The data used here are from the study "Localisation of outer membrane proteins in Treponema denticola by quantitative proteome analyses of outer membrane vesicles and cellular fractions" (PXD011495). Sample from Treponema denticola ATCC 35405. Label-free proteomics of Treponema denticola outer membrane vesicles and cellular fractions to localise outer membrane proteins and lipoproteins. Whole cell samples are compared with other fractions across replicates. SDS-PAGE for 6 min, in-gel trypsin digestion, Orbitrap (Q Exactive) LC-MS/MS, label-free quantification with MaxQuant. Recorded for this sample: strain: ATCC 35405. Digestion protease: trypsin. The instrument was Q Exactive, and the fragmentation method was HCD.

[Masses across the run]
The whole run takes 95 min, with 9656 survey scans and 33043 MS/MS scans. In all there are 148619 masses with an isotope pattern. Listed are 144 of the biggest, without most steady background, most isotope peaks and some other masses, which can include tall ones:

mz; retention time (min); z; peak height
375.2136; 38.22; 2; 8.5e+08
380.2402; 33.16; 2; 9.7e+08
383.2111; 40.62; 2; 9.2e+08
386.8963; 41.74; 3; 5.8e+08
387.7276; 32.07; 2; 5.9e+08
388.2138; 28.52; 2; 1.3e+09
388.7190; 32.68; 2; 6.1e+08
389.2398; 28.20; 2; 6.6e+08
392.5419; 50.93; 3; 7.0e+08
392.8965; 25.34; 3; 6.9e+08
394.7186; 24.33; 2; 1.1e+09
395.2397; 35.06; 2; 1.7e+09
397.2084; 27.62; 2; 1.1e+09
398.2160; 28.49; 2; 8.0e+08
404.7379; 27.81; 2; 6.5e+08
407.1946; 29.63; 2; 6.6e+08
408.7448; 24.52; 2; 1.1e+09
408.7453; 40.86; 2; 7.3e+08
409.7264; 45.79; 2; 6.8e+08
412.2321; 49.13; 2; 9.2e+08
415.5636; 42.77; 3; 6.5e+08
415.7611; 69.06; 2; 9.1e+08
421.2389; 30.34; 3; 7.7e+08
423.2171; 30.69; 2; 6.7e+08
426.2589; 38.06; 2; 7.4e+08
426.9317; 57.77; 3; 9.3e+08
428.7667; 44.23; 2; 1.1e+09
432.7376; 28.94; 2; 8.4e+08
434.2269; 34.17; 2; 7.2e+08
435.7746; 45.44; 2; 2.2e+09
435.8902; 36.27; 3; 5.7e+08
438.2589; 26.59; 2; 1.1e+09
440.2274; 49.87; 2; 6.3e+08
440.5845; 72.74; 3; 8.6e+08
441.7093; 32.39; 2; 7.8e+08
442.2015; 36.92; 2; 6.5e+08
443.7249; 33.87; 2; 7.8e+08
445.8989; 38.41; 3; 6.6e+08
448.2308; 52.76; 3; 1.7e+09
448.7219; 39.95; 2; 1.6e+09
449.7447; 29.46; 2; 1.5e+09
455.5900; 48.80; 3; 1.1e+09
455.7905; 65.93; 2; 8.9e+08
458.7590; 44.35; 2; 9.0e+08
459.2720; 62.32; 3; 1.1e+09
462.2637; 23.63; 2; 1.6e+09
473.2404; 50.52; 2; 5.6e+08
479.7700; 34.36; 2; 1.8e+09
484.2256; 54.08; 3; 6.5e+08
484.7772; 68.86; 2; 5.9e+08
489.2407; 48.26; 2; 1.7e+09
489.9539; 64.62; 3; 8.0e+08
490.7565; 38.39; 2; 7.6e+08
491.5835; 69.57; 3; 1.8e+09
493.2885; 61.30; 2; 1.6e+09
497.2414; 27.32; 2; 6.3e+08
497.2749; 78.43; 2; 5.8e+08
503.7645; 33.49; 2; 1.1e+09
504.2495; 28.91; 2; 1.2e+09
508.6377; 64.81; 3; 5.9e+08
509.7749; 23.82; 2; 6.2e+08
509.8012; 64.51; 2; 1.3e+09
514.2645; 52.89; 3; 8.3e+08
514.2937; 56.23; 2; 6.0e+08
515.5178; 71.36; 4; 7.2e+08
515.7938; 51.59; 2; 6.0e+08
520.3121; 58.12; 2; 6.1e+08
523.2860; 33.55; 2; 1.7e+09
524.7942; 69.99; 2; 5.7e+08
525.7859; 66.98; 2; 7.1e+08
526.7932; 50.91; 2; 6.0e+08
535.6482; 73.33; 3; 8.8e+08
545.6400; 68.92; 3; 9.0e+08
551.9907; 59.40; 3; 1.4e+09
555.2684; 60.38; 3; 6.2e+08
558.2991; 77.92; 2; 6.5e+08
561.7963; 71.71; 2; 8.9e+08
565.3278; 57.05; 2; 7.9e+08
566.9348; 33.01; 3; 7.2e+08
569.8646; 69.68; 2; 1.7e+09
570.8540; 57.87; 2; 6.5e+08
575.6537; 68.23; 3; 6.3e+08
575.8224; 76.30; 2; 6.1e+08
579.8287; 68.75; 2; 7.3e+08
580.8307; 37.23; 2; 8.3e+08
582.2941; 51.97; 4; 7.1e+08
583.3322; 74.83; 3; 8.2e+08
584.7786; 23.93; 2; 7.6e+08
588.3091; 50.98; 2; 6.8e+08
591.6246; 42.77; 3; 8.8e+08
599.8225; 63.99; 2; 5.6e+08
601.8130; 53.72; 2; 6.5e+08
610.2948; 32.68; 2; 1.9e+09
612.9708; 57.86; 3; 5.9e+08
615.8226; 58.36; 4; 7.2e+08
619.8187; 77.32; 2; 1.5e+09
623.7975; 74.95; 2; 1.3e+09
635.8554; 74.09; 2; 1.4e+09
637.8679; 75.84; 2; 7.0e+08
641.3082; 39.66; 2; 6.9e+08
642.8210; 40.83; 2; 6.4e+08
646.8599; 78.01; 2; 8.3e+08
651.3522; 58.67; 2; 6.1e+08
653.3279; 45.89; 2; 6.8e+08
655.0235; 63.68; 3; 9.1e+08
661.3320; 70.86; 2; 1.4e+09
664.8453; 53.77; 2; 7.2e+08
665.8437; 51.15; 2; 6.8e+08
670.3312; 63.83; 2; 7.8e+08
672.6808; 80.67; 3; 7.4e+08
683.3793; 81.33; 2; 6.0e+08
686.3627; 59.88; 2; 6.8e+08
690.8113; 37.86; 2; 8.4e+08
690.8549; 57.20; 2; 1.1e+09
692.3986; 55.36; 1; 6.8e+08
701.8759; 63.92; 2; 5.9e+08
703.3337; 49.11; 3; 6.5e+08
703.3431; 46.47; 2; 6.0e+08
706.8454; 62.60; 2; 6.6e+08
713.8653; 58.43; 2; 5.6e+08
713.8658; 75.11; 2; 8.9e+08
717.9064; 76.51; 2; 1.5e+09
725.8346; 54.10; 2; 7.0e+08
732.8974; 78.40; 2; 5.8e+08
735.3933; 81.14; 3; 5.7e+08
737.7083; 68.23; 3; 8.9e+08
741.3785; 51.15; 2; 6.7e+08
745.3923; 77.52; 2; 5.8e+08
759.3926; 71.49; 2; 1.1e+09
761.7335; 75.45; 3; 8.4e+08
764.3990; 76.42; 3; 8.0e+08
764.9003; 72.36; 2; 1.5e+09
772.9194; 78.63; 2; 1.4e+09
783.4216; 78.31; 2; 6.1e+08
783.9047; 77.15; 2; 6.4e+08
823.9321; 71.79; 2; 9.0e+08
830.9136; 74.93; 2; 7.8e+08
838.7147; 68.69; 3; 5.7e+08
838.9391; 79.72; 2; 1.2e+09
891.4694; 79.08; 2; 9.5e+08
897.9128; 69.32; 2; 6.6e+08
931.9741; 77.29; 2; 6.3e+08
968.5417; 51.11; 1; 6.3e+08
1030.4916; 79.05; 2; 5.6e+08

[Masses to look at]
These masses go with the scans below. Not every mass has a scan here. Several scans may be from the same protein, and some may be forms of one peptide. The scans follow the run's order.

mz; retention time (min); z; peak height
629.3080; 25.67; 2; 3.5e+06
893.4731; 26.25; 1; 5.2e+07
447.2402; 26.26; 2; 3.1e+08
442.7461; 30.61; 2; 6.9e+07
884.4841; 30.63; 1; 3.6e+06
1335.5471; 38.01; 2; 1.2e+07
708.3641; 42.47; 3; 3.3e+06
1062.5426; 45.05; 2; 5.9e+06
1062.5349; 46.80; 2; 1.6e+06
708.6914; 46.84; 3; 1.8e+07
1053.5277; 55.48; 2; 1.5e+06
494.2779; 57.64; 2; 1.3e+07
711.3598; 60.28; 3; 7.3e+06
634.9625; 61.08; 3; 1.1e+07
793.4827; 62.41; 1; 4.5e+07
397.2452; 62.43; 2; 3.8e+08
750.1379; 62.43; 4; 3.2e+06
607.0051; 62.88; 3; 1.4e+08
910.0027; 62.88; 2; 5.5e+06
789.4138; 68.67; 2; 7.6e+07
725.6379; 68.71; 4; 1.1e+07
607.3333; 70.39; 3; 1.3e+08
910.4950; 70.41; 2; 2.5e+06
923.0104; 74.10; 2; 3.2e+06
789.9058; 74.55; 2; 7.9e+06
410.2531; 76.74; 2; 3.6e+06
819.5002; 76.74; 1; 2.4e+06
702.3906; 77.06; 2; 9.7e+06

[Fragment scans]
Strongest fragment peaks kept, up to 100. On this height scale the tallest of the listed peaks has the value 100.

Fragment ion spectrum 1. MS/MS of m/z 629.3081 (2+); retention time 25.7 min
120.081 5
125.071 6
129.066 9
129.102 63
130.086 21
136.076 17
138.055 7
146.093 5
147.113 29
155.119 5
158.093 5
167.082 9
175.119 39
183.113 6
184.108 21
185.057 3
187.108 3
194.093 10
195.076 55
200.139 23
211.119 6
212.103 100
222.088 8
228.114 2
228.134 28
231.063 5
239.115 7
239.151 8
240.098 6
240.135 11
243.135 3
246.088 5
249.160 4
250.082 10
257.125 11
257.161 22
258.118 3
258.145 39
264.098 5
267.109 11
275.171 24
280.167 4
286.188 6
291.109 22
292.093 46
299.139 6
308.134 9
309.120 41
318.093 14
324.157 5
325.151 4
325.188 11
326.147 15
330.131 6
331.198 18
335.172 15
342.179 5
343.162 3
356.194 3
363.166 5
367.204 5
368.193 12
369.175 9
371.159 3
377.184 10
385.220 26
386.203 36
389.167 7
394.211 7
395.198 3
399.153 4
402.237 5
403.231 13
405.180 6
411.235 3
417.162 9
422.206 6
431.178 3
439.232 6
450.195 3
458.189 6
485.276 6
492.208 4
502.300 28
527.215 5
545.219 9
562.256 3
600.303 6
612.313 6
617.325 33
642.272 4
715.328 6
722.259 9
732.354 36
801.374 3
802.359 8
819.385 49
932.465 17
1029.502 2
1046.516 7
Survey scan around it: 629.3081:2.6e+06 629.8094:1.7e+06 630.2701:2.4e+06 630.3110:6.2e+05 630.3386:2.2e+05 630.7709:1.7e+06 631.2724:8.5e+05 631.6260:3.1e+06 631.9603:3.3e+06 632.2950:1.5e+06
Peak identities:
147.113	y1
275.171	y2
403.231	y3
502.300	y4
617.325	y5
732.354	y6
819.385	y7
932.465	y8
1046.516	y9
212.103	b2
326.147	b3
439.232	b4
129.102	y1-H2O
130.086	y1-NH3
257.161	y2-H2O
258.145	y2-NH3
385.220	y3-H2O
386.203	y3-NH3
485.276	y4-NH3
600.303	y5-NH3
715.328	y6-NH3
801.374	y7-H2O
802.359	y7-NH3
194.093	b2-H2O
195.076	b2-NH3
308.134	b3-H2O
309.120	b3-NH3
422.206	b4-NH3
184.108	a2
411.235	a4
200.139	int. NL-CO
228.134	int. NL
231.063	int. DD
257.125	int. QQ
318.093	int. SDD
325.188	int. PNL
330.131	int. DDV
343.162	int. DVQ
356.194	int. VQQ
417.162	int. SDDV
431.178	int. LSDD
458.189	int. DDVQ
642.272	int. PNLSDD
Proposed peptide: NPNLSDDVQQK
Chance of being right: 0.99

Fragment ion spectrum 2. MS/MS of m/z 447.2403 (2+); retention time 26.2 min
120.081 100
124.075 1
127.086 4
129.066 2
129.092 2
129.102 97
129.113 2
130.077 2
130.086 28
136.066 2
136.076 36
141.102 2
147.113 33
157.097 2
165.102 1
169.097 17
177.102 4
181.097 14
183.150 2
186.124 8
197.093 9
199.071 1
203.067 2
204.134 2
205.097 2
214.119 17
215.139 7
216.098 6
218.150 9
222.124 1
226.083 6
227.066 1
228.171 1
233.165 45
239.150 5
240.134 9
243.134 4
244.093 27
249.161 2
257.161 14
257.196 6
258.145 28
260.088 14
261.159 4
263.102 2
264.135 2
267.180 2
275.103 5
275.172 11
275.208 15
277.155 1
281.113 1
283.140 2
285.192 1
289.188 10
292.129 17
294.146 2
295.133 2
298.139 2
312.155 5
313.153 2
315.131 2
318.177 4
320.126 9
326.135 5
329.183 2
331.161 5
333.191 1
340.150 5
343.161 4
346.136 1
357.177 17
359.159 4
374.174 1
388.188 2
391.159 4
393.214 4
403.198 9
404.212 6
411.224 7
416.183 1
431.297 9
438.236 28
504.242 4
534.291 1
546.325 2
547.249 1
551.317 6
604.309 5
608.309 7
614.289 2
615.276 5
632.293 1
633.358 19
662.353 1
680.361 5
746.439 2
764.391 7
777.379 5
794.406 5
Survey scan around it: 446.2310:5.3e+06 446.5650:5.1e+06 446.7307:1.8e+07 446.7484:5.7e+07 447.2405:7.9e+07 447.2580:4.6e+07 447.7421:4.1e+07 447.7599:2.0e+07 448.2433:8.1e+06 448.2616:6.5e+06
Peak identities:
147.113	y1
275.172	y2
438.236	y3
551.317	y4
680.361	y5
794.406	y6
214.119	b2
343.161	b3
129.102	y1-H2O
130.086	y1-NH3
257.161	y2-H2O
258.145	y2-NH3
534.291	y4-NH3
662.353	y5-H2O
777.379	y6-NH3
197.093	b2-NH3
326.135	b3-NH3
186.124	a2
357.177	int. NEI
136.076	immonium Y
Proposed peptide: VNEIYQK
Chance of being right: 0.99

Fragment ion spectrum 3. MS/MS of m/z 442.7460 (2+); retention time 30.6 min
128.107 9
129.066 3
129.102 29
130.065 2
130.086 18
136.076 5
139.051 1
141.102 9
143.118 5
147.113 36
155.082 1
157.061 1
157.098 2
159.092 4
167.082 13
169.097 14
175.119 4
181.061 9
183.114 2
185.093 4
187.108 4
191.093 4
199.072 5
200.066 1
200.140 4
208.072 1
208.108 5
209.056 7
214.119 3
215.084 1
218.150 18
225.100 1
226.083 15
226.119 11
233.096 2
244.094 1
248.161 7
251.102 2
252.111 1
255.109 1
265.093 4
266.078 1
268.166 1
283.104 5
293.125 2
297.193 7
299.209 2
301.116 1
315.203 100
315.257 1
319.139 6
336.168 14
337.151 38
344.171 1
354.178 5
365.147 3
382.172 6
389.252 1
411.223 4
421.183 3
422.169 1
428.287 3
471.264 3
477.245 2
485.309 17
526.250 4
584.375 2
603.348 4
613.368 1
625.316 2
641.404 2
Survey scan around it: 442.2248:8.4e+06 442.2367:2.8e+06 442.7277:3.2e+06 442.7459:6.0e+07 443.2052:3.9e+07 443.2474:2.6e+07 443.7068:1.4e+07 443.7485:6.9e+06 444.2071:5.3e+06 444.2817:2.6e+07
Peak identities:
147.113	y1
218.150	y2
315.203	y3
428.287	y4
485.309	y5
584.375	y6
641.404	y7
244.094	b2
301.116	b3
129.102	y1-H2O
130.086	y1-NH3
200.140	y2-H2O
297.193	y3-H2O
226.083	b2-H2O
283.104	b3-H2O
382.172	b4-H2O
141.102	int. PA-CO
157.098	int. GV
169.097	int. PA
214.119	int. GVG
268.166	int. GIP
Proposed peptide: ENGVGIPAK
Chance of being right: 0.99

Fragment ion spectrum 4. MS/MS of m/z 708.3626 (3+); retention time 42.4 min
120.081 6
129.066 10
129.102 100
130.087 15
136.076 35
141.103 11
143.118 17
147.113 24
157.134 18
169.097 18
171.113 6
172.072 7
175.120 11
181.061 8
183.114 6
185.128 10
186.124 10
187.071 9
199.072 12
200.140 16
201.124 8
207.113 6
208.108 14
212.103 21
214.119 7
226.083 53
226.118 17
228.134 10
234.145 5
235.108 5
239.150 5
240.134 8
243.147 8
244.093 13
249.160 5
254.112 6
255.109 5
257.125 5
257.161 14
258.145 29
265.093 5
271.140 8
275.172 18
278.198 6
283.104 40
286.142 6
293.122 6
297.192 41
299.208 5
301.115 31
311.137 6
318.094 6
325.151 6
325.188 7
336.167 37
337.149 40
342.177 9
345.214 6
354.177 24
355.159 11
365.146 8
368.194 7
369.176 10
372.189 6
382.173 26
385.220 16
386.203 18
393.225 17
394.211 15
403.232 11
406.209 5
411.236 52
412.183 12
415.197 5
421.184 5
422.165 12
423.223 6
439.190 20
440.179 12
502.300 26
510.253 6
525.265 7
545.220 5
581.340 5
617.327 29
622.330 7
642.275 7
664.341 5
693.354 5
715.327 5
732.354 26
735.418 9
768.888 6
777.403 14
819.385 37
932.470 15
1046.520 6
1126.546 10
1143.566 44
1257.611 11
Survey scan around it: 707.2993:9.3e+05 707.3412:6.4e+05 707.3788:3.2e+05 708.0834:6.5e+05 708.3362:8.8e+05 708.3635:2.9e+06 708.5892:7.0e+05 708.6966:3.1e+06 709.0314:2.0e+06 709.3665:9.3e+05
Against scan 1, the neutral mass is about 865.46 Da heavier. Recurring here: that scan's y2, y3, y4, y5, y6, y7, y8 and y9.
Peak identities:
147.113	y1
275.172	y2
403.232	y3
502.300	y4
617.327	y5
732.354	y6
819.385	y7
932.470	y8
1046.520	y9
1143.566	y10
1257.611	y11
693.354	y12²⁺
777.403	y14²⁺
244.093	b2
301.115	b3
129.102	y1-H2O
130.087	y1-NH3
257.161	y2-H2O
258.145	y2-NH3
385.220	y3-H2O
386.203	y3-NH3
715.327	y6-NH3
1126.546	y10-NH3
768.888	y14-NH3²⁺
226.083	b2-H2O
283.104	b3-H2O
382.173	b4-H2O
439.190	b5-H2O
440.179	b5-NH3
214.119	int. GVG
271.140	int. NGV
297.192	int. PAK
318.094	int. SDD
325.188	int. PNL
411.236	int. PAKN
622.330	int. PAKNPN
642.275	int. PNLSDD
Proposed peptide: ENGVGIPAKNPNLSDDVQQK
Chance of being right: 0.99

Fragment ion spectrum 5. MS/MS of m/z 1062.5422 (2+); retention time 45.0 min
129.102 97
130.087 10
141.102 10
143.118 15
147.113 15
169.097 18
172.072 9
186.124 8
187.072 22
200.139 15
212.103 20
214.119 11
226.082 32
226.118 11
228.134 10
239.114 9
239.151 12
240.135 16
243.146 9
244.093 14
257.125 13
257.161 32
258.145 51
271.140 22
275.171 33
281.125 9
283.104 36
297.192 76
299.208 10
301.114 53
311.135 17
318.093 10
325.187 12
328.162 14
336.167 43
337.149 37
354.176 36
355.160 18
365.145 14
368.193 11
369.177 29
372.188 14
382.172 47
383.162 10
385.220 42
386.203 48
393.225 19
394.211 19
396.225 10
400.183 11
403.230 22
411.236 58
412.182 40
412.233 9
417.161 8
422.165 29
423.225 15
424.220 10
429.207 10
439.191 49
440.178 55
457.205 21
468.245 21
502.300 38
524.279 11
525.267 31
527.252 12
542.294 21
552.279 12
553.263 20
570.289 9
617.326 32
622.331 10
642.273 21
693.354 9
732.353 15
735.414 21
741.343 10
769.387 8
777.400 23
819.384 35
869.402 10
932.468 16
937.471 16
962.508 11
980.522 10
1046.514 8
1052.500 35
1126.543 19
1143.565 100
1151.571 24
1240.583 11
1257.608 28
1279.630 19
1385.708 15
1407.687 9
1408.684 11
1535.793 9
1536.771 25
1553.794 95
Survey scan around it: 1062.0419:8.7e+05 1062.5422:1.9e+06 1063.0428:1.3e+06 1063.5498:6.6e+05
Peak identities:
147.113	y1
275.171	y2
403.230	y3
502.300	y4
617.326	y5
732.353	y6
819.384	y7
932.468	y8
1046.514	y9
1143.565	y10
1257.608	y11
1385.708	y12
693.354	y12²⁺
1553.794	y14
777.400	y14²⁺
244.093	b2
301.114	b3
400.183	b4
457.205	b5
570.289	b6
980.522	b10
129.102	y1-H2O
130.087	y1-NH3
257.161	y2-H2O
258.145	y2-NH3
385.220	y3-H2O
386.203	y3-NH3
1126.543	y10-NH3
1240.583	y11-NH3
1535.793	y14-H2O
1536.771	y14-NH3
226.082	b2-H2O
283.104	b3-H2O
382.172	b4-H2O
439.191	b5-H2O
440.178	b5-NH3
552.279	b6-H2O
553.263	b6-NH3
962.508	b10-H2O
372.188	a4
429.207	a5
542.294	a6
141.102	int. PA-CO
169.097	int. PA
172.072	int. NG
200.139	int. AK
212.103	int. NP
214.119	int. GVG
228.134	int. NL
243.146	int. KN
257.125	int. QQ
271.140	int. NGV
297.192	int. PAK
318.093	int. SDD
325.187	int. PNL
328.162	int. NGVG
411.236	int. PAKN
417.161	int. SDDV
622.331	int. PAKNPN
642.273	int. PNLSDD
Proposed peptide: ENGVGIPAKNPNLSDDVQQK picked at isotope +1
Chance of being right: 0.99

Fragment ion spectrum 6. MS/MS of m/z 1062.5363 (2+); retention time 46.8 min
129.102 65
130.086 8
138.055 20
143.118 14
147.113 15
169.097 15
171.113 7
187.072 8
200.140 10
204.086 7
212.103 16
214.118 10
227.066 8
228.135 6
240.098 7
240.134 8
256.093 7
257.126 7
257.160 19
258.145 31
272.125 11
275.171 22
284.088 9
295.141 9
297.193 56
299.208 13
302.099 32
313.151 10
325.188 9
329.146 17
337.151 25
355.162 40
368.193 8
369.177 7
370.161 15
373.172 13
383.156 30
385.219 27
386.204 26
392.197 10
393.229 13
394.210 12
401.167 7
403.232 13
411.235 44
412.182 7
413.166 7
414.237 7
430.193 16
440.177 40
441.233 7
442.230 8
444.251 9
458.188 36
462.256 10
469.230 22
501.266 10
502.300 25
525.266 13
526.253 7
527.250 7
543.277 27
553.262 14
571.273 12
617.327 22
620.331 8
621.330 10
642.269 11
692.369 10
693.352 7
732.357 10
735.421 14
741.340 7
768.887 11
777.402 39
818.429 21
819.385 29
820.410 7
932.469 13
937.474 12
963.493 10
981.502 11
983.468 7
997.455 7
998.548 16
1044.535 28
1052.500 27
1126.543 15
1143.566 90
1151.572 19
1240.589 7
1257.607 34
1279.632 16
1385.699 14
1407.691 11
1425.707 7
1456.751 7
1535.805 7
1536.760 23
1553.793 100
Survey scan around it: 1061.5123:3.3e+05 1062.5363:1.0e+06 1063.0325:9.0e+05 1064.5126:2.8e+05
Compared with scan 4, the neutral mass is about 0.99 Da heavier. Shared peaks include that scan's y5, y6, y7, y8, y10, y11, y12²⁺ and y14²⁺. Shifted by that mass: scan 4's b3 to 302.099.
Peak identities:
147.113	y1
275.171	y2
403.232	y3
502.300	y4
617.327	y5
732.357	y6
819.385	y7
932.469	y8
1143.566	y10
1257.607	y11
1385.699	y12
693.352	y12²⁺
1456.751	y13
1553.793	y14
777.402	y14²⁺
302.099	b3
401.167	b4
458.188	b5
571.273	b6
981.502	b10
129.102	y1-H2O
130.086	y1-NH3
257.160	y2-H2O
258.145	y2-NH3
385.219	y3-H2O
386.204	y3-NH3
1126.543	y10-NH3
1240.589	y11-NH3
1536.760	y14-NH3
768.887	y14-NH3²⁺
227.066	b2-H2O
284.088	b3-H2O
383.156	b4-H2O
440.177	b5-H2O
553.262	b6-H2O
963.493	b10-H2O
373.172	a4
430.193	a5
543.277	a6
143.118	int. GI-CO
169.097	int. PA
171.113	int. GI
200.140	int. AK
212.103	int. NP
214.118	int. GVG
228.135	int. NL
257.126	int. QQ
272.125	int. N(deam)GV
297.193	int. PAK
325.188	int. PNL
329.146	int. N(deam)GVG
411.235	int. PAKN
527.250	int. PNLSD
Proposed peptide: EN(deam)GVGIPAKNPNLSDDVQQK
Chance of being right: 0.95

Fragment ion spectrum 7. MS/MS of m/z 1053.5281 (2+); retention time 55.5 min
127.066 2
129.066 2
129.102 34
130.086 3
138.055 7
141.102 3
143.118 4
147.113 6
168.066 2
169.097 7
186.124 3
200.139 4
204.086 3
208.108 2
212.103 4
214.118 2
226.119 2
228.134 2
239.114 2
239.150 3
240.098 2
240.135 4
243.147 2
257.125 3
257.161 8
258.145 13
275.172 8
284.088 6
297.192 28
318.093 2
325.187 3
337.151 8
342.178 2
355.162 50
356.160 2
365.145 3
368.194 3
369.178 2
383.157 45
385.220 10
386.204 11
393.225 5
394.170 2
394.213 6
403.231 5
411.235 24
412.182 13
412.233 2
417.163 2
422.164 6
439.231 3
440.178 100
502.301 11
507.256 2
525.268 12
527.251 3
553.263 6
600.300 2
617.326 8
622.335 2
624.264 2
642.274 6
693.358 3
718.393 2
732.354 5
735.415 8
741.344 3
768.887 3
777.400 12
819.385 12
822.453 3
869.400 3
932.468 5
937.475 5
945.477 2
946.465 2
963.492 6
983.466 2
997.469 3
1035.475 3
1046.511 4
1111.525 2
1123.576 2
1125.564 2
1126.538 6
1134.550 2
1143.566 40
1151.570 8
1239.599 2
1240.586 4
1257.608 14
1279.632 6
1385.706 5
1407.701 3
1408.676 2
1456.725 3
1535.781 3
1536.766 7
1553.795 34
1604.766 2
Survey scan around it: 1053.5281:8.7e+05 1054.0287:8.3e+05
Compared with scan 4, the neutral mass is about 17.02 Da lighter. Shared peaks include that scan's y6, y7, y8, y9, y10, y11, y12²⁺ and y14²⁺. Moved by the same mass: scan 4's b3 to 284.088.
Peak identities:
147.113	y1
275.172	y2
403.231	y3
502.301	y4
617.326	y5
732.354	y6
819.385	y7
932.468	y8
1046.511	y9
1143.566	y10
1257.608	y11
1385.706	y12
693.358	y12²⁺
1553.795	y14
777.400	y14²⁺
284.088	b3
383.157	b4
440.178	b5
553.263	b6
963.492	b10
1604.766	b16
129.102	y1-H2O
130.086	y1-NH3
257.161	y2-H2O
258.145	y2-NH3
385.220	y3-H2O
386.204	y3-NH3
600.300	y5-NH3
1125.564	y10-H2O
1126.538	y10-NH3
1239.599	y11-H2O
1240.586	y11-NH3
1535.781	y14-H2O
1536.766	y14-NH3
768.887	y14-NH3²⁺
365.145	b4-H2O
422.164	b5-H2O
945.477	b10-H2O
946.465	b10-NH3
355.162	a4
412.182	a5
525.268	a6
141.102	int. PA-CO
169.097	int. PA
200.139	int. AK
212.103	int. NP
214.118	int. GVG
228.134	int. NL
243.147	int. KN
257.125	int. QQ
297.192	int. PAK
318.093	int. SDD
325.187	int. PNL
411.235	int. PAKN
417.163	int. SDDV
439.231	int. NPNL
622.335	int. PAKNPN
642.274	int. PNLSDD
Proposed peptide: EN(-nh3)GVGIPAKNPNLSDDVQQK
Chance of being right: 0.70
Could also be: another sequence or form - 0.30

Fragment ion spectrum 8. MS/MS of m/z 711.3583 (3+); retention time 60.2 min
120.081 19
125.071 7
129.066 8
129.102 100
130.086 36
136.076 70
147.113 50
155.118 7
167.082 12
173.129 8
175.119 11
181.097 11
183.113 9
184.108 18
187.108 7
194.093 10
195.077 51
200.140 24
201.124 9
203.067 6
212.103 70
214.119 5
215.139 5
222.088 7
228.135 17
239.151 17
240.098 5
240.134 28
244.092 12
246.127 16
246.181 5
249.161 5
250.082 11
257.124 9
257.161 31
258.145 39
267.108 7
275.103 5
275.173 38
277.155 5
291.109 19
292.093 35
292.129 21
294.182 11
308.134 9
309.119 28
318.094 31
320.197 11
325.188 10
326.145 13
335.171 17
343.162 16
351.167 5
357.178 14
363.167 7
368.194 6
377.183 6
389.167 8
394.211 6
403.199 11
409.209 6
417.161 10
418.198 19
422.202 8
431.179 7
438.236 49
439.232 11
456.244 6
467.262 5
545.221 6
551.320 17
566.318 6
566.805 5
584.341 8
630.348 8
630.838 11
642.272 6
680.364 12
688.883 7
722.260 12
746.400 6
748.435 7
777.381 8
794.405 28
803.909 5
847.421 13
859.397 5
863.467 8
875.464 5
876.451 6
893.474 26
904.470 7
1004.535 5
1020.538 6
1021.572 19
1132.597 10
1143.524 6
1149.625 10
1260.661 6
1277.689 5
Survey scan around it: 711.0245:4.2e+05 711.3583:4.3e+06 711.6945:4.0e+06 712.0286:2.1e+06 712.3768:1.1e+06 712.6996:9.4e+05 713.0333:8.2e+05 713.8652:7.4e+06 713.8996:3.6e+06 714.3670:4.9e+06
Compared with scan 1, this peptide measures about 874.45 Da heavier. Shared peaks include scan 1's b2, b3, b4, y1 and y2. Moved by the same mass: that scan's y3 to 1277.689 (y10 here).
Peak identities:
147.113	y1
275.173	y2
438.236	y3
551.320	y4
680.364	y5
794.405	y6
893.474	y7
1021.572	y8
1149.625	y9
1277.689	y10
688.883	y11²⁺
746.400	y12²⁺
803.909	y13²⁺
847.421	y14²⁺
212.103	b2
326.145	b3
439.232	b4
129.102	y1-H2O
130.086	y1-NH3
257.161	y2-H2O
258.145	y2-NH3
777.381	y6-NH3
875.464	y7-H2O
876.451	y7-NH3
1004.535	y8-NH3
1132.597	y9-NH3
566.318	y9-H2O²⁺
566.805	y9-NH3²⁺
1260.661	y10-NH3
630.348	y10-H2O²⁺
630.838	y10-NH3²⁺
194.093	b2-H2O
195.077	b2-NH3
308.134	b3-H2O
309.119	b3-NH3
422.202	b4-NH3
184.108	a2
173.129	int. LS-CO
183.113	int. LS-H2O
200.140	int. NL-CO
201.124	int. LS
203.067	int. SD
214.119	int. VN
228.135	int. NL
244.092	int. NE
249.161	int. IY-CO
257.124	int. QQ
277.155	int. IY
292.129	int. YQ
318.094	int. SDD
325.188	int. PNL
343.162	int. DVQ
357.178	int. NEI
417.161	int. SDDV
431.179	int. LSDD
456.244	int. VNEI
642.272	int. PNLSDD
136.076	immonium Y
Proposed peptide: NPNLSDDVQQKVNEIYQK
Chance of being right: 0.99

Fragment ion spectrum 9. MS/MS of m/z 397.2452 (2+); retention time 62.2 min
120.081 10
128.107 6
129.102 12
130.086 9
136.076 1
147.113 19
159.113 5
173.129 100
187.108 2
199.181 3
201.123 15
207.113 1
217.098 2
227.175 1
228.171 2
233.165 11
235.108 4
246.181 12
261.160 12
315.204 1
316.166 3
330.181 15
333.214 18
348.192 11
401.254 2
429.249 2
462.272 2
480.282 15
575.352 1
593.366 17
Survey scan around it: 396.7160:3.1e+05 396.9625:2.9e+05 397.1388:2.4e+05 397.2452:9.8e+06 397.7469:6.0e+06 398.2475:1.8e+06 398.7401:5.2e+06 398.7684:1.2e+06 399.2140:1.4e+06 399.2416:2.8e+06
Peak identities:
147.113	y1
246.181	y2
333.214	y3
480.282	y4
593.366	y5
201.123	b2
129.102	y1-H2O
130.086	y1-NH3
228.171	y2-H2O
315.204	y3-H2O
462.272	y4-H2O
575.352	y5-H2O
173.129	a2
159.113	int. SV-CO
187.108	int. SV
199.181	int. LL-CO
207.113	int. FS-CO
217.098	int. FS-H2O
227.175	int. LL
233.165	int. LF-CO
235.108	int. FS
261.160	int. LF
330.181	int. LFS-H2O
348.192	int. LFS
120.081	immonium F
Proposed peptide: SLLFSVK
Chance of being right: 0.90

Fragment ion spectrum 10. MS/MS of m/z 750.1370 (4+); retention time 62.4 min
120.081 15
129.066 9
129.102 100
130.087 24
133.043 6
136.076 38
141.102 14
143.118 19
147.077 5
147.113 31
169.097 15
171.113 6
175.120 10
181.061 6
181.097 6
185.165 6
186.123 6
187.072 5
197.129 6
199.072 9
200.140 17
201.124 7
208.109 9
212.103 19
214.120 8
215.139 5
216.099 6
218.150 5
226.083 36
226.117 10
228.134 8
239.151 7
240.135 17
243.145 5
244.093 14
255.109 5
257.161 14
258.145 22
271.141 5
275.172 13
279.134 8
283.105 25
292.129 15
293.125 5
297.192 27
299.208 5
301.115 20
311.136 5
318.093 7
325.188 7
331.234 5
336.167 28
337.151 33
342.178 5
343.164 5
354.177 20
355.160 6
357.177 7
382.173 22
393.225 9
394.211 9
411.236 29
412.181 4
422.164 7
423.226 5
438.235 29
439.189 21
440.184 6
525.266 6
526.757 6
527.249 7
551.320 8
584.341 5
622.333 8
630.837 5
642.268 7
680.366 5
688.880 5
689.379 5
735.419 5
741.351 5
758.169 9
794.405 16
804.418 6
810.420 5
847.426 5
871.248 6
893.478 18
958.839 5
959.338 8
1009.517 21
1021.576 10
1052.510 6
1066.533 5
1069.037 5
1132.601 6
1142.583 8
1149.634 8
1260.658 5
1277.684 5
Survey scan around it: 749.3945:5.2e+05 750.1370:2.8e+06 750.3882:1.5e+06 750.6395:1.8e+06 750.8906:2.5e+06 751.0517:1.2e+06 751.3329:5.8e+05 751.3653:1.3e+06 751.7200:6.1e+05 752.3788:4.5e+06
Against scan 8, the neutral mass is about 865.47 Da heavier. Shared peaks include scan 8's y5, y6, y7, y8, y9, y10, y11²⁺ and y14²⁺.
Peak identities:
147.113	y1
275.172	y2
438.235	y3
551.320	y4
680.366	y5
794.405	y6
893.478	y7
1021.576	y8
1149.634	y9
1277.684	y10
688.880	y11²⁺
847.426	y14²⁺
1009.517	y17²⁺
1066.533	y18²⁺
244.093	b2
301.115	b3
129.102	y1-H2O
130.087	y1-NH3
257.161	y2-H2O
258.145	y2-NH3
1132.601	y9-NH3
1260.658	y10-NH3
630.837	y10-NH3²⁺
226.083	b2-H2O
283.105	b3-H2O
382.173	b4-H2O
439.189	b5-H2O
440.184	b5-NH3
216.099	a2
214.120	int. GVG
271.141	int. NGV
297.192	int. PAK
318.093	int. SDD
325.188	int. PNL
343.164	int. DVQ
357.177	int. NEI
411.236	int. PAKN
527.249	int. PNLSD
622.333	int. PAKNPN
136.076	immonium Y
689.379	y11²⁺ 13C
Proposed peptide: ENGVGIPAKNPNLSDDVQQKVNEIYQK
Chance of being right: 0.99

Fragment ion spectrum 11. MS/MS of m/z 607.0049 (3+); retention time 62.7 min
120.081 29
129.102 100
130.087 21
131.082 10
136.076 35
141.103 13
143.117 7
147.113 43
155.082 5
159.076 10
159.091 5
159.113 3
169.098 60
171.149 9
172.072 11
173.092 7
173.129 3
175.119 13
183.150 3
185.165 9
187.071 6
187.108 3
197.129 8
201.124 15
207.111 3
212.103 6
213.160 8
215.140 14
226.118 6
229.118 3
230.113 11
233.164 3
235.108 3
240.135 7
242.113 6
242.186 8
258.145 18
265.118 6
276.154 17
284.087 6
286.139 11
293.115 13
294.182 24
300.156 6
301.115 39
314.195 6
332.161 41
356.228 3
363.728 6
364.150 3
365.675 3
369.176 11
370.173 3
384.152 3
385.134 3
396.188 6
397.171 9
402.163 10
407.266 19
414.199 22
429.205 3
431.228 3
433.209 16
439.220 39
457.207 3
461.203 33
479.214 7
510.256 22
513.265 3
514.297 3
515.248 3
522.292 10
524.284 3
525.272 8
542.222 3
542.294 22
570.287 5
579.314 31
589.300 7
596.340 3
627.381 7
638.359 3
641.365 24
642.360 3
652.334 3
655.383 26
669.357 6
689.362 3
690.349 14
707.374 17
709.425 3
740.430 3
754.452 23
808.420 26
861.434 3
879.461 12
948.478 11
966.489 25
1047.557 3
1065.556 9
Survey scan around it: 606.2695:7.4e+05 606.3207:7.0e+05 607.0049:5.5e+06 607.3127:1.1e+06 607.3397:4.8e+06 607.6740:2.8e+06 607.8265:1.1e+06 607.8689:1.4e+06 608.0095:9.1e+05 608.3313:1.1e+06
Peak identities:
147.113	y1
294.182	y2
407.266	y3
522.292	y4
579.314	y5
707.374	y6
808.420	y7
879.461	y8
966.489	y9
1065.556	y10
242.186	b2
356.228	b3
542.294	b5
655.383	b6
754.452	b7
129.102	y1-H2O
130.087	y1-NH3
689.362	y6-H2O
690.349	y6-NH3
431.228	y8-H2O²⁺
948.478	y9-H2O
1047.557	y10-H2O
524.284	b5-H2O
525.272	b5-NH3
514.297	a5
627.381	a6
240.135	int. VSA-H2O
258.145	int. VSA
286.139	int. GDL
300.156	int. GEI
301.115	int. NGE
402.163	int. TQGD
414.199	int. NGEI
433.209	int. GDLF
120.081	immonium F
Proposed peptide: IKNGEIVVSATQGDLFK
Chance of being right: 0.99

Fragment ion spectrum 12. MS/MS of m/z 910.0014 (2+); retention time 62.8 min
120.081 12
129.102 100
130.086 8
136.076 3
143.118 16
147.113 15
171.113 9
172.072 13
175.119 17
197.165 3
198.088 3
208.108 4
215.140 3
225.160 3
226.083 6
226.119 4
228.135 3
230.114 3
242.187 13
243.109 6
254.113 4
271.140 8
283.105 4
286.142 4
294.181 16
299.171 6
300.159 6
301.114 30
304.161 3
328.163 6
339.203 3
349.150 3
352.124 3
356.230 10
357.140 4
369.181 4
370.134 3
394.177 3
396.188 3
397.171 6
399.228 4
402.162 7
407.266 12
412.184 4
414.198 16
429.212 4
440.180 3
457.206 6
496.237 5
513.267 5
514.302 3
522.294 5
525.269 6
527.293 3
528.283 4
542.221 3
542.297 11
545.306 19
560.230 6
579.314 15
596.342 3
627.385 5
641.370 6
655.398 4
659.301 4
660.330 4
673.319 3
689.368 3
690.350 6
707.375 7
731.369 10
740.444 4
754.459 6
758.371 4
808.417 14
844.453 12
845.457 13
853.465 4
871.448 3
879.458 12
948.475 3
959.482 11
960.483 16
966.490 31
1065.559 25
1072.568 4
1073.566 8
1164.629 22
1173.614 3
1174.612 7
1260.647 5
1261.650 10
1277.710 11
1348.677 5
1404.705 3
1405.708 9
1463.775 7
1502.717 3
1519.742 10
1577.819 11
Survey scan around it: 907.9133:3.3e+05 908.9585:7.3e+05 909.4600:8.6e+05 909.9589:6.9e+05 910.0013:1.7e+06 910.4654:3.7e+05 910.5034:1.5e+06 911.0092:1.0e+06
Same neutral mass as scan 11, at another charge and at about the same time. Recurring here: that scan's y3, y4, y5, y6, y7, y8, y9 and y10.
Peak identities:
147.113	y1
294.181	y2
407.266	y3
522.294	y4
579.314	y5
707.375	y6
808.417	y7
879.458	y8
966.490	y9
1065.559	y10
1164.629	y11
1277.710	y12
1463.775	y14
1577.819	y15
853.465	y16²⁺
242.187	b2
356.230	b3
542.297	b5
129.102	y1-H2O
130.086	y1-NH3
689.368	y6-H2O
690.350	y6-NH3
948.475	y9-H2O
844.453	y16-H2O²⁺
225.160	b2-NH3
339.203	b3-NH3
525.269	b5-NH3
514.302	a5
283.105	int. NGE-H2O
286.142	int. GDL
300.159	int. GEI
301.114	int. NGE
402.162	int. TQGD
414.198	int. NGEI
429.212	int. KNGE
120.081	immonium F
Proposed peptide: IKNGEIVVSATQGDLFK
Chance of being right: 0.99
Likely interfering peptide: AVQNGSSTIDIADQLER [z=2] - b2 171.113, y1 175.119, b3 299.171, y2 304.161, y4 545.306, y5 660.330, y6 731.369, y8 959.482, y9 1072.568, y10 1173.614, y11 1260.647, y13 1404.705

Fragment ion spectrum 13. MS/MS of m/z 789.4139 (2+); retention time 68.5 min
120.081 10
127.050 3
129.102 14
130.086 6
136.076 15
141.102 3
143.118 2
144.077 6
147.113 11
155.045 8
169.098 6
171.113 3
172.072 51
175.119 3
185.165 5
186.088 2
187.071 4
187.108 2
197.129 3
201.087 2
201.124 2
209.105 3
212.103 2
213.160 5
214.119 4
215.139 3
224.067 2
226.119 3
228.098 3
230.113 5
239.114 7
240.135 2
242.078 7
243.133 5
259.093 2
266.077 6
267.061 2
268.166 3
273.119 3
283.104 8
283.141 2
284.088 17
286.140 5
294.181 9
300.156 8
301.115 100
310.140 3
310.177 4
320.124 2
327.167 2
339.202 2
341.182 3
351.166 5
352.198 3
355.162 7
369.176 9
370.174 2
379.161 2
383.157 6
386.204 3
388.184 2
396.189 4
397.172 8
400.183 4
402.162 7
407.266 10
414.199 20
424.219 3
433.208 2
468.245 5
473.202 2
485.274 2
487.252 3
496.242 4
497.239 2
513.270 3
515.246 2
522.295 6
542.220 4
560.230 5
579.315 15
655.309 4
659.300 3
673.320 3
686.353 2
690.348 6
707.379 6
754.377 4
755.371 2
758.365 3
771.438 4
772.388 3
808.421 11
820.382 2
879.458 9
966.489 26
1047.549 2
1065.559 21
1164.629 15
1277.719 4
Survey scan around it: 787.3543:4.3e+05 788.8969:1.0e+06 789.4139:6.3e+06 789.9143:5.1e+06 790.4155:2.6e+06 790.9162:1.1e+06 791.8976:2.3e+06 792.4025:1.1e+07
Relative to scan 12, the neutral mass is about 241.17 Da lighter. Shared peaks include scan 12's y5, y6, y7, y8, y9, y10, y11 and y12. Shifted by that mass: that scan's b5 to 301.115 (b3 here).
Peak identities:
147.113	y1
294.181	y2
407.266	y3
522.295	y4
579.315	y5
707.379	y6
808.421	y7
879.458	y8
966.489	y9
1065.559	y10
1164.629	y11
1277.719	y12
172.072	b2
301.115	b3
414.199	b4
513.270	b5
129.102	y1-H2O
130.086	y1-NH3
690.348	y6-NH3
1047.549	y10-H2O
155.045	b2-NH3
283.104	b3-H2O
284.088	b3-NH3
396.189	b4-H2O
397.172	b4-NH3
496.242	b5-NH3
144.077	a2
273.119	a3
386.204	a4
485.274	a5
169.098	int. VS-H2O
185.165	int. IV-CO
186.088	int. QG
187.071	int. GE
187.108	int. VS
212.103	int. TQ-H2O
213.160	int. IV
215.139	int. EI-CO
230.113	int. TQ
243.133	int. EI
286.140	int. GDL
300.156	int. GEI
388.184	int. SATQ
402.162	int. TQGD
433.208	int. GDLF
120.081	immonium F
Proposed peptide: NGEIVVSATQGDLFK
Chance of being right: 0.99

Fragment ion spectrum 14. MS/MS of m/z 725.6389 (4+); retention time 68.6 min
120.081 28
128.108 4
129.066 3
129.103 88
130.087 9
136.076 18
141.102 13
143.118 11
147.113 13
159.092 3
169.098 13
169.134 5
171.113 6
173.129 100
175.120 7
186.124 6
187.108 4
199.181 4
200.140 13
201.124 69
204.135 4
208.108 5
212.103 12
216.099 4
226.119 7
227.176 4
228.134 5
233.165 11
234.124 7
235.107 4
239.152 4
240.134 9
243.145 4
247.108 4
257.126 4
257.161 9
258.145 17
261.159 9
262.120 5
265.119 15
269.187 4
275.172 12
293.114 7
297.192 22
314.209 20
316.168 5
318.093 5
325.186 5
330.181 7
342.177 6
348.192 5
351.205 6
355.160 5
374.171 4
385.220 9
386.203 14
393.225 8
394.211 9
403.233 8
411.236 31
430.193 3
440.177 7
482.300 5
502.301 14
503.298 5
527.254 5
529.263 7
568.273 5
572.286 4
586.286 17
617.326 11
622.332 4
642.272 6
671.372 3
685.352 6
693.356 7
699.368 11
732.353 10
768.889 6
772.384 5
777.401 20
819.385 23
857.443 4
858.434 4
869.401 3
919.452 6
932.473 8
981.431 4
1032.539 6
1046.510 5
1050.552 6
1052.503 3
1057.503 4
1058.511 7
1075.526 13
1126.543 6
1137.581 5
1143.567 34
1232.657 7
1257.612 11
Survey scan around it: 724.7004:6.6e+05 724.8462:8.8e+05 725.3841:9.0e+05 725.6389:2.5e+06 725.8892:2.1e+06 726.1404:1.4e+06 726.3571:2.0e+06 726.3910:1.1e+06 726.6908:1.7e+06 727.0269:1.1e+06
Peak identities:
147.113	y1
275.172	y2
403.233	y3
502.301	y4
617.326	y5
732.353	y6
819.385	y7
932.473	y8
1046.510	y9
1143.567	y10
572.286	y10²⁺
1257.612	y11
693.356	y12²⁺
777.401	y14²⁺
201.124	b2
314.209	b3
1232.657	b12
129.103	y1-H2O
130.087	y1-NH3
257.161	y2-H2O
258.145	y2-NH3
385.220	y3-H2O
386.203	y3-NH3
1126.543	y10-NH3
768.889	y14-NH3²⁺
173.129	a2
141.102	int. PA-CO
143.118	int. GI-CO
169.098	int. PA
171.113	int. GI
187.108	int. SV
199.181	int. LL-CO
200.140	int. AK
212.103	int. NP
227.176	int. LL
228.134	int. NL
233.165	int. LF-CO
235.107	int. FS
243.145	int. KN
257.126	int. QQ
261.159	int. LF
297.192	int. PAK
318.093	int. SDD
325.186	int. PNL
330.181	int. LFS-H2O
348.192	int. LFS
411.236	int. PAKN
430.193	int. KEN(deam)G
622.332	int. PAKNPN
642.272	int. PNLSDD
120.081	immonium F
Proposed peptide: SLLFSVKEN(deam)GVGIPAKNPNLSDDVQQK picked at isotope +1
Chance of being right: 0.90

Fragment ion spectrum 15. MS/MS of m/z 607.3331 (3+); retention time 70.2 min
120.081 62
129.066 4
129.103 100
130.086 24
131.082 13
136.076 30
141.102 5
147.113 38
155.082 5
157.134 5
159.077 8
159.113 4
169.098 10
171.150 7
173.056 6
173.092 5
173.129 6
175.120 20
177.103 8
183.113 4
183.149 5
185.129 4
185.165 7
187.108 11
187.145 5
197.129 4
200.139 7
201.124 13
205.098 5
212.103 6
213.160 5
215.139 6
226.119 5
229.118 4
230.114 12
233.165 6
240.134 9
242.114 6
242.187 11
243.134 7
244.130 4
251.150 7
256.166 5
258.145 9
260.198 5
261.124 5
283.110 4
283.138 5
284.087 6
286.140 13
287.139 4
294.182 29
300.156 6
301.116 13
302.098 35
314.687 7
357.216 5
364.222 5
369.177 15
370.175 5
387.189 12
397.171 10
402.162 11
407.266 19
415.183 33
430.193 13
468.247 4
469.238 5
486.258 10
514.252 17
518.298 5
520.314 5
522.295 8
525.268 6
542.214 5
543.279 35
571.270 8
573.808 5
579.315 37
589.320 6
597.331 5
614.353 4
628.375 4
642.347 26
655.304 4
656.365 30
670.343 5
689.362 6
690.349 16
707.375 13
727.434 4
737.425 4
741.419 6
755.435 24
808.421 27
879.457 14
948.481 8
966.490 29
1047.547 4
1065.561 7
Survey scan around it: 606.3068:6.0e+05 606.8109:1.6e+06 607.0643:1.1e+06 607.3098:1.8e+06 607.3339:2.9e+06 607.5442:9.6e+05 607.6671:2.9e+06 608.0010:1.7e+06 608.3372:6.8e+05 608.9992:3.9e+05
Compared with scan 11, this peptide measures about 0.98 Da heavier. Shared peaks include scan 11's y3, y4, y5, y6, y7, y8, y9 and y10. Shifted by that mass: scan 11's b3 to 357.216, b5 to 543.279, b6 to 656.365, b7 to 755.435.
Peak identities:
147.113	y1
294.182	y2
407.266	y3
522.295	y4
579.315	y5
707.375	y6
808.421	y7
879.457	y8
966.490	y9
1065.561	y10
242.187	b2
357.216	b3
543.279	b5
656.365	b6
755.435	b7
129.103	y1-H2O
130.086	y1-NH3
689.362	y6-H2O
690.349	y6-NH3
948.481	y9-H2O
1047.547	y10-H2O
573.808	y11-H2O²⁺
525.268	b5-H2O
737.425	b7-H2O
727.434	a7
240.134	int. VSA-H2O
258.145	int. VSA
284.087	int. N(deam)GE-H2O
286.140	int. GDL
300.156	int. GEI
301.116	int. QGD
302.098	int. N(deam)GE
402.162	int. TQGD
415.183	int. N(deam)GEI
430.193	int. KN(deam)GE
120.081	immonium F
Proposed peptide: IKN(deam)GEIVVSATQGDLFK
Chance of being right: 0.98

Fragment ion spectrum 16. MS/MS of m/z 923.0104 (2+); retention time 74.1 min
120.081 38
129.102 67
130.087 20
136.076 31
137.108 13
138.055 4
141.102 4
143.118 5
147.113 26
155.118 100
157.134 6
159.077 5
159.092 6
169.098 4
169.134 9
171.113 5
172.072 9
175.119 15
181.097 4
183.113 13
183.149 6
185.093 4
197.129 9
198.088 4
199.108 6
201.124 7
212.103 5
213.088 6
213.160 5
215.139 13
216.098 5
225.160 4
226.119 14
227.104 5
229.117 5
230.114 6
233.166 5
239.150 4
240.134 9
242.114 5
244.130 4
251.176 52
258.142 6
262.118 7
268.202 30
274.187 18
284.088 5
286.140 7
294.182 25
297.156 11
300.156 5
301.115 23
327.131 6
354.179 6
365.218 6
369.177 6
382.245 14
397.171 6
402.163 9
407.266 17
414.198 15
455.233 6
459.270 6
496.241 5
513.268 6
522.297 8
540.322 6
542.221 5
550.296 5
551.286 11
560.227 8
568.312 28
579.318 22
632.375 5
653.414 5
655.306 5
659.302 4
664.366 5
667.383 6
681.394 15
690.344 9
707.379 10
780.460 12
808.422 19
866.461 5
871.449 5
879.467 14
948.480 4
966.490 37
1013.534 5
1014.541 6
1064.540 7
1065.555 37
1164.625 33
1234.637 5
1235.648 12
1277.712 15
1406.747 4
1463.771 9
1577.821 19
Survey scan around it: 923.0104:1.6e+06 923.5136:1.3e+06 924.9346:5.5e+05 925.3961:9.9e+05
Against scan 11, this peptide measures about 26.01 Da heavier. Recurring here: that scan's y3, y4, y5, y6, y7, y8, y9 and y10. Moved by the same mass: that scan's b2 to 268.202, b3 to 382.245, b5 to 568.312, b6 to 681.394, b7 to 780.460.
Peak identities:
147.113	y1
294.182	y2
407.266	y3
522.297	y4
579.318	y5
707.379	y6
808.422	y7
879.467	y8
966.490	y9
1065.555	y10
1164.625	y11
1277.712	y12
1406.747	y13
1463.771	y14
1577.821	y15
268.202	b2
382.245	b3
568.312	b5
681.394	b6
780.460	b7
129.102	y1-H2O
130.087	y1-NH3
690.344	y6-NH3
948.480	y9-H2O
251.176	b2-NH3
365.218	b3-NH3
550.296	b5-H2O
551.286	b5-NH3
664.366	b6-NH3
159.077	int. SA
172.072	int. NG
201.124	int. DL-CO
212.103	int. TQ-H2O
213.160	int. IV
229.117	int. DL
230.114	int. TQ
286.140	int. GDL
300.156	int. GEI
301.115	int. NGE
402.163	int. TQGD
414.198	int. NGEI
120.081	immonium F
Proposed peptide: (+26)-IKNGEIVVSATQGDLFK
Chance of being right: 0.75
Could also be: another sequence or form - 0.25

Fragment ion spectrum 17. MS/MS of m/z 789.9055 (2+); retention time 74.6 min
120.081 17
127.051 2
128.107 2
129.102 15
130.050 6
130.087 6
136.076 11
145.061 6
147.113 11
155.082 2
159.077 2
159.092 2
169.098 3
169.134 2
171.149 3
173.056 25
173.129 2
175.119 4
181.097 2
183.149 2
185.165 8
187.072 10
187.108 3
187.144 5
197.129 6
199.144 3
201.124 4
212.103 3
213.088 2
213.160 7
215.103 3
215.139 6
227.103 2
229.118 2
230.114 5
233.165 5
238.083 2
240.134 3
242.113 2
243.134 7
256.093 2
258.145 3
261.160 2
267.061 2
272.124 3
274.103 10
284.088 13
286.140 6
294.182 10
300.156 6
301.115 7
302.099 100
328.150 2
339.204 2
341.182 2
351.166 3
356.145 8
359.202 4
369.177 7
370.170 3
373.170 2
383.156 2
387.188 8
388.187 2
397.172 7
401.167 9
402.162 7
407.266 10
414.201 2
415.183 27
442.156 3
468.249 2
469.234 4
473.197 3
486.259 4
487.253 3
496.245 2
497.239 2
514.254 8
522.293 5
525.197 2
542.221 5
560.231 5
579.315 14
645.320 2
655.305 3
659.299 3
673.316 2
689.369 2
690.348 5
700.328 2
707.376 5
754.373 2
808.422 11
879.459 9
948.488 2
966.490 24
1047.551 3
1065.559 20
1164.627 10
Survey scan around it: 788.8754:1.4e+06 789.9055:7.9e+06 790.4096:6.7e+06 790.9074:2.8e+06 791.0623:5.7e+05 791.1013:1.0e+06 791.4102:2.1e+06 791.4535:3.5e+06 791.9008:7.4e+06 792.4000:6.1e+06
Compared with scan 13, the neutral mass is about 0.98 Da heavier. Shared peaks include scan 13's y4, y5, y6, y7, y8, y9, y10 and y11. Shifted by that mass: scan 13's b2 to 173.056, b3 to 302.099, b4 to 415.183, b5 to 514.254.
Peak identities:
147.113	y1
294.182	y2
407.266	y3
522.293	y4
579.315	y5
707.376	y6
808.422	y7
879.459	y8
966.490	y9
1065.559	y10
1164.627	y11
173.056	b2
302.099	b3
415.183	b4
514.254	b5
129.102	y1-H2O
130.087	y1-NH3
689.369	y6-H2O
690.348	y6-NH3
948.488	y9-H2O
1047.551	y10-H2O
284.088	b3-H2O
397.172	b4-H2O
496.245	b5-H2O
145.061	a2
274.103	a3
387.188	a4
486.259	a5
159.077	int. SA
169.098	int. VS-H2O
171.149	int. VV-CO
185.165	int. IV-CO
187.072	int. GE
187.108	int. VS
199.144	int. VV
201.124	int. DL-CO
212.103	int. TQ-H2O
213.160	int. IV
215.139	int. EI-CO
229.118	int. DL
230.114	int. TQ
233.165	int. LF-CO
240.134	int. VSA-H2O
243.134	int. EI
258.145	int. VSA
261.160	int. LF
286.140	int. GDL
300.156	int. GEI
301.115	int. QGD
388.187	int. SATQ
402.162	int. TQGD
414.201	int. QGDL
120.081	immonium F
Proposed peptide: N(deam)GEIVVSATQGDLFK
Chance of being right: 0.99

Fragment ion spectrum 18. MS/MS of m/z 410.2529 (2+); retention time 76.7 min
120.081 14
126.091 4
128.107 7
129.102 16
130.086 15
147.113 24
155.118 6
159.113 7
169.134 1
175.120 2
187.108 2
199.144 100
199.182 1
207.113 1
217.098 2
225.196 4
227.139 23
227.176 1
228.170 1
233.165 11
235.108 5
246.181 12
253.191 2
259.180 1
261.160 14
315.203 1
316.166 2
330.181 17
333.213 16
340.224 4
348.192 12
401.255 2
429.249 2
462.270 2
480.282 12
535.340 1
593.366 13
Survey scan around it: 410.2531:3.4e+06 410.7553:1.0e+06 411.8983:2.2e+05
Against scan 9, this peptide measures about 26.02 Da heavier. Recurring here: scan 9's y1, y2, y3, y4 and y5. Moved by the same mass: scan 9's b2 to 227.139.
Peak identities:
147.113	y1
246.181	y2
333.213	y3
480.282	y4
593.366	y5
227.139	b2
340.224	b3
129.102	y1-H2O
130.086	y1-NH3
228.170	y2-H2O
315.203	y3-H2O
462.270	y4-H2O
199.144	a2
159.113	int. SV-CO
187.108	int. SV
199.182	int. LL-CO
207.113	int. FS-CO
217.098	int. FS-H2O
227.176	int. LL
233.165	int. LF-CO
235.108	int. FS
261.160	int. LF
330.181	int. LFS-H2O
348.192	int. LFS
120.081	immonium F
Proposed peptide: (+26)-SLLFSVK
Chance of being right: 0.85
Could also be: another sequence or form - 0.15

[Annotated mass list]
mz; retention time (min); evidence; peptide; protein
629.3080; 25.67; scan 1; NPNLSDDVQQK; Membrane lipoprotein TmpC, putative (Q73LB5)
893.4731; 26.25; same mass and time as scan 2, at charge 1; VNEIYQK; Membrane lipoprotein TmpC, putative (Q73LB5)
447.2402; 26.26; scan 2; VNEIYQK; Membrane lipoprotein TmpC, putative (Q73LB5)
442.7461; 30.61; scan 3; ENGVGIPAK; Membrane lipoprotein TmpC, putative (Q73LB5)
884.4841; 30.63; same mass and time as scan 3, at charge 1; ENGVGIPAK; Membrane lipoprotein TmpC, putative (Q73LB5)
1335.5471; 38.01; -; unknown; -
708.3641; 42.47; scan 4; ENGVGIPAKNPNLSDDVQQK; Membrane lipoprotein TmpC, putative (Q73LB5)
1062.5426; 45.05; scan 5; ENGVGIPAKNPNLSDDVQQK picked at isotope +1; Membrane lipoprotein TmpC, putative (Q73LB5)
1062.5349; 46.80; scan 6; EN(deam)GVGIPAKNPNLSDDVQQK; Membrane lipoprotein TmpC, putative (Q73LB5)
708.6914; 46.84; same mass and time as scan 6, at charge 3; EN(deam)GVGIPAKNPNLSDDVQQK; Membrane lipoprotein TmpC, putative (Q73LB5)
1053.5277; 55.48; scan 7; EN(-nh3)GVGIPAKNPNLSDDVQQK (uncertain); Membrane lipoprotein TmpC, putative (Q73LB5), if the peptide is right
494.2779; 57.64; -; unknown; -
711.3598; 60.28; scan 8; NPNLSDDVQQKVNEIYQK; Membrane lipoprotein TmpC, putative (Q73LB5)
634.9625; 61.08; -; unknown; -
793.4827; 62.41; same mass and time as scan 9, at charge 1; SLLFSVK; Membrane lipoprotein TmpC, putative (Q73LB5)
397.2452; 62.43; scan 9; SLLFSVK; Membrane lipoprotein TmpC, putative (Q73LB5)
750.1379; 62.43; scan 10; ENGVGIPAKNPNLSDDVQQKVNEIYQK; Membrane lipoprotein TmpC, putative (Q73LB5)
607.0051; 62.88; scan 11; IKNGEIVVSATQGDLFK; Membrane lipoprotein TmpC, putative (Q73LB5)
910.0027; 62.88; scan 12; IKNGEIVVSATQGDLFK; Membrane lipoprotein TmpC, putative (Q73LB5)
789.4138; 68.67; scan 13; NGEIVVSATQGDLFK; Membrane lipoprotein TmpC, putative (Q73LB5)
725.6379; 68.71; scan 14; SLLFSVKEN(deam)GVGIPAKNPNLSDDVQQK picked at isotope +1; Membrane lipoprotein TmpC, putative (Q73LB5)
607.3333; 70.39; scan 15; IKN(deam)GEIVVSATQGDLFK; Membrane lipoprotein TmpC, putative (Q73LB5)
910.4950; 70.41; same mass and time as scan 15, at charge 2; IKN(deam)GEIVVSATQGDLFK; Membrane lipoprotein TmpC, putative (Q73LB5)
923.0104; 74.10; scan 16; (+26)-IKNGEIVVSATQGDLFK (uncertain); Membrane lipoprotein TmpC, putative (Q73LB5), if the peptide is right
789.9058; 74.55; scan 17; N(deam)GEIVVSATQGDLFK; Membrane lipoprotein TmpC, putative (Q73LB5)
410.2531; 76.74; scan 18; (+26)-SLLFSVK; Membrane lipoprotein TmpC, putative (Q73LB5)
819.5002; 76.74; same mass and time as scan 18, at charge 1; (+26)-SLLFSVK; Membrane lipoprotein TmpC, putative (Q73LB5)
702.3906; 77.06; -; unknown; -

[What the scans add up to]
- Scans 1, 2, 3, 4, 5, 6, 8, 9, 10, 11, 12, 13, 14, 15, 17 and 18: 10 peptides of Membrane lipoprotein TmpC, putative (TDE_1950, Q73LB5). These scans cover residues 307-357 of its 357 residues. Scans 7 and 16 may belong here too.